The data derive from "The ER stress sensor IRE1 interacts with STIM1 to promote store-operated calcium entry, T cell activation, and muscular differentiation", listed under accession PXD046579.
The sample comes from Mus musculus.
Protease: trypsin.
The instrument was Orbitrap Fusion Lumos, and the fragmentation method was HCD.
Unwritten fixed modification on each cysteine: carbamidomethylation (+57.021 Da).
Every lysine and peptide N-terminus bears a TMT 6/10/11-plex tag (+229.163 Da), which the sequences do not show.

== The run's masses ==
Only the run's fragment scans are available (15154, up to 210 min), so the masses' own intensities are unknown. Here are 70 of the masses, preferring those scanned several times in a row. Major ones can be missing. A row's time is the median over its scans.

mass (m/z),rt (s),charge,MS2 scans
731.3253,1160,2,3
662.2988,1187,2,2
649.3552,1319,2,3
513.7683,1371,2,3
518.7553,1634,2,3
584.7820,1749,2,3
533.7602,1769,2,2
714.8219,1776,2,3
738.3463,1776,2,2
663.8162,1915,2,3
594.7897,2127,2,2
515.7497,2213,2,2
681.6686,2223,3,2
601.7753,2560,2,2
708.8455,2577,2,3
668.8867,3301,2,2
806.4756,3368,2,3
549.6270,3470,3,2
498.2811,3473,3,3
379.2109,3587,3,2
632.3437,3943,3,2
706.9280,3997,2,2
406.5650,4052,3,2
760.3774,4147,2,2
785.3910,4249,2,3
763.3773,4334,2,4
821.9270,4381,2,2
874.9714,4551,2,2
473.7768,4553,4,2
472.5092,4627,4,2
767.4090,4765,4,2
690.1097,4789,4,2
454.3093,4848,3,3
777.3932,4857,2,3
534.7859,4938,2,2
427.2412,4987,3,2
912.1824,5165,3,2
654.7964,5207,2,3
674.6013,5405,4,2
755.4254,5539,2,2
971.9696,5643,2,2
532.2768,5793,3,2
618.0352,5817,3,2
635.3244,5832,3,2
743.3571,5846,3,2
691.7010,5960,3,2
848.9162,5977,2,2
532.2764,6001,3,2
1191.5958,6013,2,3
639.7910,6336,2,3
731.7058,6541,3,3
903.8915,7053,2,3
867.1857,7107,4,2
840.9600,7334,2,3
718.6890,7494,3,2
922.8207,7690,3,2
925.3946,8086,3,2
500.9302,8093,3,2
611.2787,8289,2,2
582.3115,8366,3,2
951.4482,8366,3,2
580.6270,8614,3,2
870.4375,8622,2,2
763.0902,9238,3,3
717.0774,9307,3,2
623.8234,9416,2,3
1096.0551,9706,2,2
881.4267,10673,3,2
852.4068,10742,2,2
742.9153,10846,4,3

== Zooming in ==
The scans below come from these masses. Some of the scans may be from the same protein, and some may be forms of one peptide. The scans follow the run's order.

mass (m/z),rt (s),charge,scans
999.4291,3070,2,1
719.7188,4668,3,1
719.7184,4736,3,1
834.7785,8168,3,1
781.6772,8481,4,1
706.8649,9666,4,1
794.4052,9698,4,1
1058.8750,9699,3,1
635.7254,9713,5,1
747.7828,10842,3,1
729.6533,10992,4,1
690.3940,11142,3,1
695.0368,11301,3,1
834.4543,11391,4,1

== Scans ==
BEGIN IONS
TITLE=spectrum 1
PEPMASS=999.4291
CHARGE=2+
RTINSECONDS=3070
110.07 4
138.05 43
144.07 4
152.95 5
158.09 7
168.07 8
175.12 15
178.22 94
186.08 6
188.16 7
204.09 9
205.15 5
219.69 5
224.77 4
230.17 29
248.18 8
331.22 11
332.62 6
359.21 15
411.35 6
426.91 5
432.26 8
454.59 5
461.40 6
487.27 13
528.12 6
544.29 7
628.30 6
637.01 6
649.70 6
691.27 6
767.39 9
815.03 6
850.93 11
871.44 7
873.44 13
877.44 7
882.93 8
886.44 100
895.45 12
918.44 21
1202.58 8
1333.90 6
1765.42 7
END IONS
Peak identities:
175.12	y1+
432.26	y4+
359.21	b1+
487.27	b2+
158.09	y1-NH3+
331.22	a1+
230.17	cleaved tag
Shortlist:
1. EQM(ox)M(ox)NS(ph)SVSSGSGSLR, 25%
2. EQM(ox)M(ox)NSS(ph)VSSGSGSLR, 20%
3. EQM(ox)M(ox)NSSVS(ph)SGSGSLR, 15%
4. EQM(ox)M(ox)NSSVSS(ph)GSGSLR, 15%
The fragments leave the site open.
Source protein: Disks large homolog 1 (Dlg1, Q811D0), if the peptide is right

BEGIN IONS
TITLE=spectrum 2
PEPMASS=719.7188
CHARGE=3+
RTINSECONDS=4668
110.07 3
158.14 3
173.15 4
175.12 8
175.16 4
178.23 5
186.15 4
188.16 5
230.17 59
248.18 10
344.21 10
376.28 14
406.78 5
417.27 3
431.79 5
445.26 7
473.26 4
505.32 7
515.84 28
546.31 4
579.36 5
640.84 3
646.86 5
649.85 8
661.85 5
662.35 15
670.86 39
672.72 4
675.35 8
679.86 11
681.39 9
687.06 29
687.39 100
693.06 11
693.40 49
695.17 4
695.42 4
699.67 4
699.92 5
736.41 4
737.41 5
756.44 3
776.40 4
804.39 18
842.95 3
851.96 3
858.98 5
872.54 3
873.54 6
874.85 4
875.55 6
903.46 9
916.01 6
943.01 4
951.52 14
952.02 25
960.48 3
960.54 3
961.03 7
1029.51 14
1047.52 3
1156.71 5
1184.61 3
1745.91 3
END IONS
Peak identities:
376.28	y1+
505.32	y2+
431.79	y3++
515.84	y5++
344.21	b1+
445.26	b2+
546.31	b3+
675.35	b4+
804.39	b5+
903.46	b6+
960.48	b7+
1156.71	y7-H3PO4+
1029.51	b8-H3PO4+
417.27	a2+
776.40	a5+
687.06	precursor-H3PO4+++
230.17	cleaved tag
Shortlist:
1. NTTEEVGS(ph)PAKEK, 99%
Source protein: Terminal uridylyltransferase 7 (Tut7, Q5BLK4)

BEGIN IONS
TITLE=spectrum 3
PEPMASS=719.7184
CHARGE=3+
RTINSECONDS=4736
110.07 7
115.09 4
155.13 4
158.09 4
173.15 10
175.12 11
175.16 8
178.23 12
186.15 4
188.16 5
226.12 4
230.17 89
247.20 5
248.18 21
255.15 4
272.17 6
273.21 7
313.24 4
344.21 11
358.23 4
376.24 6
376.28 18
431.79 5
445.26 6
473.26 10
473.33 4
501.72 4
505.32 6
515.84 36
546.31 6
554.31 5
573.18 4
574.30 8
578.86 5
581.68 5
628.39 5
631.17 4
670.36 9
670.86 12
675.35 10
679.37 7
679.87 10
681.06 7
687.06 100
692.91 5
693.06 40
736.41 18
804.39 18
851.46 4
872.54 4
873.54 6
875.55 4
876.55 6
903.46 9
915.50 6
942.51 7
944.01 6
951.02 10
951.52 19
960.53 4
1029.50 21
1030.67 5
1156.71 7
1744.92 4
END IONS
Same precursor as scan 2. Recurring here: scan 2's b3+, b4+, b5+, b6+, y1+, y2+, y3++ and y5++.
Peak identities:
376.28	y1+
505.32	y2+
431.79	y3++
1030.67	y5+
515.84	y5++
344.21	b1+
445.26	b2+
546.31	b3+
675.35	b4+
804.39	b5+
903.46	b6+
1156.71	y7-H3PO4+
578.86	y7-H3PO4++
628.39	y8-H3PO4++
692.91	y9-H3PO4++
1029.50	b8-H3PO4+
687.06	precursor-H3PO4+++
230.17	cleaved tag
Shortlist:
1. NTTEEVGS(ph)PAKEK, 99%
Source protein: Terminal uridylyltransferase 7 (Tut7, Q5BLK4)

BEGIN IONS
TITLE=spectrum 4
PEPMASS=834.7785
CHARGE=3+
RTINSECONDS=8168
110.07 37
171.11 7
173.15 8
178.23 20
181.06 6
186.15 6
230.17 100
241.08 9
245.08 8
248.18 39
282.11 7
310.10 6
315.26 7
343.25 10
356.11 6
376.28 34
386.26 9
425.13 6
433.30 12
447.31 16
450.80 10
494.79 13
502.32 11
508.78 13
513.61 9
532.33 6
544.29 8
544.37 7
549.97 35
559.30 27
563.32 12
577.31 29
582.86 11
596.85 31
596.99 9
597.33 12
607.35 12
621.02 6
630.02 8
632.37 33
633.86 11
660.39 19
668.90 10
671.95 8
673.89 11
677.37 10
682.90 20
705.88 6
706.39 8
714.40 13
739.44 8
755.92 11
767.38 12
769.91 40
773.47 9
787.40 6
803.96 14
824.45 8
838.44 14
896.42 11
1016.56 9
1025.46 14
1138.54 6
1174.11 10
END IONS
Peak identities:
376.28	y1+
447.31	y2+
607.35	y3+
767.38	y4+
896.42	y5+
1025.46	y6+
1138.54	y7+
343.25	b1+
450.80	b4++
532.33	b5++
596.85	b6++
632.37	b7++
682.90	b8++
739.44	b9++
803.96	b10++
673.89	b8-H2O++
315.26	a1+
230.17	cleaved tag
Shortlist:
1. LAKEYEATLEECCAK, 99%
Source protein: Albumin (ALB, P02769, Bos taurus), a common contaminant

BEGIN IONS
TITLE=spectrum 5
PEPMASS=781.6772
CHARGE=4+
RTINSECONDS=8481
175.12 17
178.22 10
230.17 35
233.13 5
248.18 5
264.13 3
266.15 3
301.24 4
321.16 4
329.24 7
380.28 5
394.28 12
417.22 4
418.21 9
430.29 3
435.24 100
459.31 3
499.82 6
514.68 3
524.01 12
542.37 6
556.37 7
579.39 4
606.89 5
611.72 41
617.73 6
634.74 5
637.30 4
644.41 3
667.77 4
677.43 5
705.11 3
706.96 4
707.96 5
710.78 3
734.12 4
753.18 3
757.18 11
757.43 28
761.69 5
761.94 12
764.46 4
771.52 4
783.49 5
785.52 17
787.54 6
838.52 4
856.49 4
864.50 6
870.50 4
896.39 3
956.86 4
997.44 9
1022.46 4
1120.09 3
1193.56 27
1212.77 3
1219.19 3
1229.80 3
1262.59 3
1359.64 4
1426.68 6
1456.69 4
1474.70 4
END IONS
Peak identities:
175.12	y1+
435.24	y3+
637.30	y5+
896.39	y7+
997.44	y8+
1193.56	y10+
329.24	b1+
430.29	b2+
787.54	b3+
394.28	b3++
499.82	b5++
556.37	b6++
1212.77	b7+
606.89	b7++
785.52	b8++
524.01	b8+++
321.16	y2-NH3+
417.22	y3-H2O+
418.21	y3-NH3+
1262.59	y11-H3PO4+
1359.64	y12-H3PO4+
1456.69	y13-H3PO4+
1120.09	y18-H3PO4++
301.24	a1+
757.18	precursor-H3PO4++++
459.31	internal TK
783.49	internal PNLTK
230.17	cleaved tag
757.43	precursor-H3PO4++++ iso1
Shortlist:
1. VTKPNLTKPPS(ph)PVTCVSDPYR, 99%
Source protein: Terminal uridylyltransferase 7 (Tut7, Q5BLK4)

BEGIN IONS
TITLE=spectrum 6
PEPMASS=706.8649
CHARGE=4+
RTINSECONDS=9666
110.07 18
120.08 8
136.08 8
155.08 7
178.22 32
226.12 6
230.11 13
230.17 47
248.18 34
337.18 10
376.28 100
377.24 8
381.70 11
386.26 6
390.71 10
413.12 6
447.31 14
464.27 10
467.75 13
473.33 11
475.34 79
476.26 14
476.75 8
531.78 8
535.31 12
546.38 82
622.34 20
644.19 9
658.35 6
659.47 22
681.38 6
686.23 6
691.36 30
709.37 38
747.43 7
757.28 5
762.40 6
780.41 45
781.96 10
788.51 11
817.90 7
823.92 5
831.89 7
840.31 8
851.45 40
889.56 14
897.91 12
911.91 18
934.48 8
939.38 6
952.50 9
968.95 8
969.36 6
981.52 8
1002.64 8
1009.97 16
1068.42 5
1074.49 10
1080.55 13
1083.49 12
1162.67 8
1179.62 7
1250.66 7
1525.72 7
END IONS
Peak identities:
376.28	y1+
475.34	y2+
546.38	y3+
659.47	y4+
788.51	y5+
889.56	y6+
1002.64	y7+
1162.67	y8+
377.24	b1+
464.27	b2+
535.31	b3+
622.34	b4+
709.37	b5+
780.41	b6+
851.45	b7+
952.50	b8+
1080.55	b9+
1179.62	b10+
1250.66	b11+
1525.72	b13+
831.89	b14++
911.91	b15++
1083.49	b18++
691.36	b5-H2O+
762.40	b6-H2O+
934.48	b8-H2O+
1009.97	b17-H2O++
1074.49	b18-H2O++
681.38	a5+
230.11	internal TQ
413.12	internal CDH
110.07	immonium H
120.08	immonium F
230.17	cleaved tag
Shortlist:
1. FSASSAATQVACDHCLTEIAVK, 99%
Source protein: E3 ubiquitin/ISG15 ligase TRIM25 (Trim25, Q61510)

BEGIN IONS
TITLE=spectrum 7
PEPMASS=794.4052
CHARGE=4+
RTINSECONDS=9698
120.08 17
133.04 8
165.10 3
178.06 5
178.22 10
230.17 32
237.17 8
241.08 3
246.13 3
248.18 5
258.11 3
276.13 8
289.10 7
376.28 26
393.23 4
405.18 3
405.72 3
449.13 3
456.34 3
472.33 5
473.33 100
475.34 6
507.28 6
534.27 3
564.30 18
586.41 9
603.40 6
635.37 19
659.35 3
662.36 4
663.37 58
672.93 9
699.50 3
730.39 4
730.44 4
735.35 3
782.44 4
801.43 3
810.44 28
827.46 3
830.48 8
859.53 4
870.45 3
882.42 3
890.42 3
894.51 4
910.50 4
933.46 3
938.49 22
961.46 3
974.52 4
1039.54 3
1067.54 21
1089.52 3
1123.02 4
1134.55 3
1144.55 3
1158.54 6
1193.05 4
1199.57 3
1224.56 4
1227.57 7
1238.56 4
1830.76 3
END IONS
Peak identities:
376.28	y1+
473.33	y2+
237.17	y2++
586.41	y3+
699.50	y4+
859.53	y5+
672.93	y8++
730.44	y9++
830.48	y11++
894.51	y12++
974.52	y13++
393.23	b1+
507.28	b2+
564.30	b3+
663.37	b4+
810.44	b5+
938.49	b6+
1067.54	b7+
1227.57	b8+
1830.76	b13+
1123.02	b15++
1158.54	b16++
1238.56	b17++
635.37	a4+
782.44	a5+
910.50	a6+
1039.54	a7+
1199.57	a8+
258.11	internal QE
276.13	internal FQ
289.10	internal CQ
405.18	internal FQE
449.13	internal CCQ
659.35	internal EDKG
120.08	immonium F
133.04	immonium C(cam)
230.17	cleaved tag
Shortlist:
1. YNGVFQECCQAEDKGACLLPK, 99%
Source protein: Albumin (ALB, P02769, Bos taurus), a common contaminant

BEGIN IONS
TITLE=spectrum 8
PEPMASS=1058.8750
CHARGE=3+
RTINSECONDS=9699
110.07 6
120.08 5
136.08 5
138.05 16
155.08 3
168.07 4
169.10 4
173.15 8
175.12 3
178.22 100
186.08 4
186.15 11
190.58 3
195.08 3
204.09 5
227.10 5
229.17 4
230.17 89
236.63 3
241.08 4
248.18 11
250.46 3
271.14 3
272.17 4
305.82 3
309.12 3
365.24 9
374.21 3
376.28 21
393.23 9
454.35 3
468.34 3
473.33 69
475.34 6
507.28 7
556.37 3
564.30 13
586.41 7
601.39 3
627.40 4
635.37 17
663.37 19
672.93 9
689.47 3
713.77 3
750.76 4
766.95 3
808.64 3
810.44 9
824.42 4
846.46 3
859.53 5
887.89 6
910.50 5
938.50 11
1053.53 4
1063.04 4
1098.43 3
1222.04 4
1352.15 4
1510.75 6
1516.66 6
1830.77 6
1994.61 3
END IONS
Same neutral mass as scan 7, in a different charge state and at about the same time. The peaks in common include that scan's b5+, b6+, b13+, y1+, y2+, y3+, y5+ and y8++.
Peak identities:
376.28	y1+
473.33	y2+
586.41	y3+
859.53	y5+
672.93	y8++
393.23	b1+
507.28	b2+
564.30	b3+
663.37	b4+
810.44	b5+
938.50	b6+
1830.77	b13+
365.24	a1+
635.37	a4+
910.50	a6+
271.14	internal NGV
120.08	immonium F
136.08	immonium Y
230.17	cleaved tag
Shortlist:
1. YNGVFQECCQAEDKGACLLPK, 99%
Source protein: Albumin (ALB, P02769, Bos taurus), a common contaminant

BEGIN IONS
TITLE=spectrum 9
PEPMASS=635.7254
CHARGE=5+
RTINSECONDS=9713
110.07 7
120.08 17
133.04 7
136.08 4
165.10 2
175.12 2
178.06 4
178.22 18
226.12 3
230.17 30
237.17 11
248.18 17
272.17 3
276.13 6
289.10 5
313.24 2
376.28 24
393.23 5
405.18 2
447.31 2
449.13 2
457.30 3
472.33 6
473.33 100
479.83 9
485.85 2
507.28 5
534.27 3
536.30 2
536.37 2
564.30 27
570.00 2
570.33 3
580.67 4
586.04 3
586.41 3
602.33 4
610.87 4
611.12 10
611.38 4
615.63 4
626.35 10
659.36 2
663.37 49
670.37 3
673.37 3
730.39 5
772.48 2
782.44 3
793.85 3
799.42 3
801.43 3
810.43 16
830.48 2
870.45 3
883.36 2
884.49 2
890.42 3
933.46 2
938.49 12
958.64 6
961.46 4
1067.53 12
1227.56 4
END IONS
The same neutral mass as scan 7, in a different charge state and at about the same time. Shared peaks include that scan's b6+, b7+, b8+, y1+, y2+, y2++, y3+ and y11++.
Peak identities:
376.28	y1+
473.33	y2+
237.17	y2++
586.41	y3+
830.48	y11++
393.23	b1+
507.28	b2+
564.30	b3+
663.37	b4+
810.43	b5+
938.49	b6+
1067.53	b7+
1227.56	b8+
536.30	a3+
782.44	a5+
276.13	internal FQ
289.10	internal CQ
405.18	internal FQE
449.13	internal CCQ
602.33	internal EDK
659.36	internal EDKG
673.37	internal AEDK
120.08	immonium F
133.04	immonium C(cam)
136.08	immonium Y
230.17	cleaved tag
Shortlist:
1. YNGVFQECCQAEDKGACLLPK, 99%
Source protein: Albumin (ALB, P02769, Bos taurus), a common contaminant

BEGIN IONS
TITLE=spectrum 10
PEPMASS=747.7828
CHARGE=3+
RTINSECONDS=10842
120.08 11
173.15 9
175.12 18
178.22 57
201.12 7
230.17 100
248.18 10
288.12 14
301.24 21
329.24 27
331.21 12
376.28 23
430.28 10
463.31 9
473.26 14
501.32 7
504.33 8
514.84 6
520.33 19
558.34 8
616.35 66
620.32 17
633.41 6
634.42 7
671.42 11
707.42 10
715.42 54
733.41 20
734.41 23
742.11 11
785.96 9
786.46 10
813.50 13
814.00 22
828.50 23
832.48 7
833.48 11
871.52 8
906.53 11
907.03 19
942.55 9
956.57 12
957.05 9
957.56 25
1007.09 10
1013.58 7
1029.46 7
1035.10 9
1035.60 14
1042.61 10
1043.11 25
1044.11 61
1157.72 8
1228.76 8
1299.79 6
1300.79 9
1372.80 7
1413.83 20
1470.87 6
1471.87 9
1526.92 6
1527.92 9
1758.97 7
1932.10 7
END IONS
Peak identities:
175.12	y1+
331.21	y3+
558.34	y5+
671.42	y6+
514.84	y7++
1157.72	y8+
1228.76	y9+
1299.79	y10+
1413.83	y11+
707.42	y11++
1526.92	y12+
813.50	y13++
957.05	y16++
329.24	b1+
430.28	b2+
501.32	b3+
616.35	b4+
715.42	b5+
828.50	b6+
942.55	b7+
1013.58	b8+
785.96	b11++
906.53	b13++
301.24	a1+
742.11	precursor-NH3+++
288.12	internal TAD
230.17	cleaved tag
786.46	b11++ iso1
814.00	y13++ iso1
907.03	b13++ iso1
1300.79	y10+ iso1
1527.92	y12+ iso1
Shortlist:
1. VTADVINAAEKLQVVGR, 99%
Source protein: D-3-phosphoglycerate dehydrogenase (Phgdh, Q61753)

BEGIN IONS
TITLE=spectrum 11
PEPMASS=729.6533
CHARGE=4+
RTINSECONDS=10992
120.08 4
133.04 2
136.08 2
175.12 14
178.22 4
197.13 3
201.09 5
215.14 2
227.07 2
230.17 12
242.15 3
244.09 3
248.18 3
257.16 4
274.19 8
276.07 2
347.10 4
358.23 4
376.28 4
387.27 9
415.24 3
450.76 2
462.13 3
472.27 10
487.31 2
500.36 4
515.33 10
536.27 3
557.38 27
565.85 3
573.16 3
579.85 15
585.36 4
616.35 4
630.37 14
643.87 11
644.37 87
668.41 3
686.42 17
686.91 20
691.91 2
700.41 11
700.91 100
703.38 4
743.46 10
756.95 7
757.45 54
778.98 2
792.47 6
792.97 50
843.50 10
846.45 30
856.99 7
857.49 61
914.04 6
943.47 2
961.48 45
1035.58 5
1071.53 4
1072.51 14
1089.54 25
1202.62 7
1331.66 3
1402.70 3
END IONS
Peak identities:
175.12	y1+
274.19	y2+
387.27	y3+
500.36	y4+
557.38	y5+
686.42	y6+
846.45	y7+
961.48	y8+
1089.54	y9+
1202.62	y10+
1331.66	y11+
1402.70	y12+
358.23	b1+
472.27	b2+
585.36	b3+
515.33	b5++
579.85	b6++
644.37	b7++
700.91	b8++
757.45	b9++
792.97	b10++
857.49	b11++
914.04	b12++
1035.58	b14++
257.16	y2-NH3+
668.41	y6-H2O+
943.47	y8-H2O+
1071.53	y9-H2O+
1072.51	y9-NH3+
536.27	y9-H2O++
691.91	b8-H2O++
201.09	internal AE
242.15	internal LQ
244.09	internal QD
276.07	internal DC
347.10	internal CEG
462.13	internal DCEG
487.31	internal KE
616.35	internal KEE
703.38	internal SKEE
133.04	immonium C(cam)
230.17	cleaved tag
Shortlist:
1. QNLSKEELIAELQDCEGLIVR, 99%
Source protein: D-3-phosphoglycerate dehydrogenase (Phgdh, Q61753)

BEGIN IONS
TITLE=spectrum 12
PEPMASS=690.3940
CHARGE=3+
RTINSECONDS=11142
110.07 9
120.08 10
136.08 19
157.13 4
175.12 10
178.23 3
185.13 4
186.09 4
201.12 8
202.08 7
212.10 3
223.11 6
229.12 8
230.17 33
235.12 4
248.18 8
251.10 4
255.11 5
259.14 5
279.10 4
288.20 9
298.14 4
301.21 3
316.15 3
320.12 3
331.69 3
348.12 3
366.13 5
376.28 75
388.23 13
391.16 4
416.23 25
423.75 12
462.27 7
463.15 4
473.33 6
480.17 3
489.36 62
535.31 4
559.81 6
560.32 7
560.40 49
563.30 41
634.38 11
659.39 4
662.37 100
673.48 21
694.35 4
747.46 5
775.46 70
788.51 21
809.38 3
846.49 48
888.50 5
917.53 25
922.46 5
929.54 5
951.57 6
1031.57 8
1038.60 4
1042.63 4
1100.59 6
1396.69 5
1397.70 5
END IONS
Peak identities:
376.28	y1+
489.36	y2+
560.40	y3+
673.48	y4+
788.51	y5+
951.57	y6+
1038.60	y7+
301.21	b1+
416.23	b2+
563.30	b3+
662.37	b4+
775.46	b5+
846.49	b6+
917.53	b7+
1031.57	b8+
1396.69	b11+
1100.59	b9-H2O+
535.31	a3+
634.38	a4+
747.46	a5+
157.13	internal LA-CO
185.13	internal LA
186.09	internal AN
201.12	internal DL-CO
202.08	internal NS
223.11	internal SY-CO
229.12	internal DL
251.10	internal SY
279.10	internal YD
348.12	internal SYD-H2O
366.13	internal SYD
480.17	internal NSYD
120.08	immonium F
136.08	immonium Y
230.17	cleaved tag
1397.70	b11+ iso1
Shortlist:
1. ADFVLAANSYDLAIK, 99%
Source protein: Peptidyl-prolyl cis-trans isomerase FKBP8 (Fkbp8, O35465)

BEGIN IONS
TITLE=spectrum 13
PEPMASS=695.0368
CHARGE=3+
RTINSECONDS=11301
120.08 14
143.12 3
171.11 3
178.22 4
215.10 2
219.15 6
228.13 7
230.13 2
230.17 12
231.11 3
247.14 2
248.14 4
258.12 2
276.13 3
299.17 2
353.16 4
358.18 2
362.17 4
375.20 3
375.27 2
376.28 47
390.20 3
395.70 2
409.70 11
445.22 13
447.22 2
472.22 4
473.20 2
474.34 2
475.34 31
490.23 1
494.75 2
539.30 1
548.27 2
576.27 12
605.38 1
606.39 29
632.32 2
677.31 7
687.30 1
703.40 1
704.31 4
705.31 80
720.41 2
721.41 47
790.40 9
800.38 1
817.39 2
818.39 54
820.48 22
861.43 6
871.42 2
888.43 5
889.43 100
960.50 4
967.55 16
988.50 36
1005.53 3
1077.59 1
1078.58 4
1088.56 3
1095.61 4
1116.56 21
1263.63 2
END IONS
Peak identities:
376.28	y1+
475.34	y2+
606.39	y3+
721.41	y4+
820.48	y5+
967.55	y6+
1095.61	y7+
390.20	b1+
447.22	b2+
576.27	b3+
705.31	b4+
818.39	b5+
889.43	b6+
988.50	b7+
1116.56	b8+
1263.63	b9+
703.40	y4-H2O+
1077.59	y7-H2O+
1078.58	y7-NH3+
539.30	y7-H2O++
687.30	b4-H2O+
800.38	b5-H2O+
871.42	b6-H2O+
548.27	a3+
677.31	a4+
790.40	a5+
861.43	a6+
960.50	a7+
1088.56	a8+
143.12	internal AV-CO
171.11	internal AV
215.10	internal VD
219.15	internal FV-CO
228.13	internal VQ
247.14	internal FV
248.14	internal QF-CO
276.13	internal QF
299.17	internal AVQ
362.17	internal FVD
375.20	internal VQF
490.23	internal QFVD
120.08	immonium F
230.17	cleaved tag
Shortlist:
1. CGEEIAVQFVDMVK, 99%
Source protein: D-3-phosphoglycerate dehydrogenase (Phgdh, Q61753)

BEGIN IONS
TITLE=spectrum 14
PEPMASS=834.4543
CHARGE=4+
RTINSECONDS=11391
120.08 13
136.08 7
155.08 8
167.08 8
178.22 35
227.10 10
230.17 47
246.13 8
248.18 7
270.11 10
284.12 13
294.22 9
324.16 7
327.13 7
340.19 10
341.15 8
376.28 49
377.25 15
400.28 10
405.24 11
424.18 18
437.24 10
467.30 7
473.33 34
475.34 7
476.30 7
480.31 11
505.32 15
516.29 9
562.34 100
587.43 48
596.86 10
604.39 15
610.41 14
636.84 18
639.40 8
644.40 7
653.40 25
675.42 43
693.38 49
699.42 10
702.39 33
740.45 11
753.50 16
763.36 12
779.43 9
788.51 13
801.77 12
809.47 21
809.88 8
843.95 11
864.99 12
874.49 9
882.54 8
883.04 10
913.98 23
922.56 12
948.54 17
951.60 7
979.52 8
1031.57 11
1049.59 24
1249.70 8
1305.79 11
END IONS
Peak identities:
376.28	y1+
505.32	y2+
562.34	y3+
675.42	y4+
788.51	y5+
1249.70	y9+
587.43	b1+
294.22	b1++
948.54	b4+
1049.59	b5+
702.39	b9++
779.43	b11++
843.95	b12++
979.52	b15++
753.50	b3-H3PO4+
377.25	b3-H3PO4++
951.60	b5-H3PO4+
1031.57	b5-H2O+
476.30	b5-H3PO4++
516.29	b5-H2O++
596.86	b8-H3PO4++
636.84	b8-H2O++
1305.79	b9-H3PO4+
653.40	b9-H3PO4++
693.38	b9-H2O++
913.98	b14-H2O++
155.08	internal PG
284.12	internal PGE
341.15	internal PGEG
230.17	cleaved tag
Shortlist:
1. KPS(ph)PTPGSLPGEGTLQSLTCLIGEK, 95%
Source protein: Activated CDC42 kinase 1 (Tnk2, O54967)

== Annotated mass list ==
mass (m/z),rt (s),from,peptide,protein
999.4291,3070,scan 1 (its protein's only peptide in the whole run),EQM(ox)M(ox)NS(ph)SVSSGSGSLR (only a guess),"Dlg1, if the peptide is right (rests on one peptide)"
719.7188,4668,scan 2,NTTEEVGS(ph)PAKEK,Tut7
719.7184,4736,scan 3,NTTEEVGS(ph)PAKEK,Tut7
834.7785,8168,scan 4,LAKEYEATLEECCAK,"ALB of Bos taurus, a contaminant"
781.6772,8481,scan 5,VTKPNLTKPPS(ph)PVTCVSDPYR,Tut7
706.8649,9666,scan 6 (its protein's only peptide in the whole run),FSASSAATQVACDHCLTEIAVK,Trim25 (rests on one peptide)
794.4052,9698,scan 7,YNGVFQECCQAEDKGACLLPK,"ALB of Bos taurus, a contaminant"
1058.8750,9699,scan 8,YNGVFQECCQAEDKGACLLPK,"ALB of Bos taurus, a contaminant"
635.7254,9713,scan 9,YNGVFQECCQAEDKGACLLPK,"ALB of Bos taurus, a contaminant"
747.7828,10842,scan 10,VTADVINAAEKLQVVGR,Phgdh
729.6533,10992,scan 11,QNLSKEELIAELQDCEGLIVR,Phgdh
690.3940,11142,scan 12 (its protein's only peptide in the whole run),ADFVLAANSYDLAIK,Fkbp8 (rests on one peptide)
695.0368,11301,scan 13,CGEEIAVQFVDMVK,Phgdh
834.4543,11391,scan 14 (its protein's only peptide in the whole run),KPS(ph)PTPGSLPGEGTLQSLTCLIGEK,Tnk2 (rests on one peptide)

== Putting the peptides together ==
- Scans 2, 3 and 5: 2 peptides of Terminal uridylyltransferase 7 (Tut7, Q5BLK4). These scans cover residues 635-655 and 698-710 of its 1491 residues.
- Scans 4, 7, 8 and 9: 2 peptides of Albumin (ALB, P02769, Bos taurus), a common contaminant. These scans cover residues 184-204 and 372-386 of its 607 residues.
- Scans 10, 11 and 13: 3 peptides of D-3-phosphoglycerate dehydrogenase (Phgdh, Q61753). These scans cover residues 34-54, 59-75 and 295-308 of its 533 residues.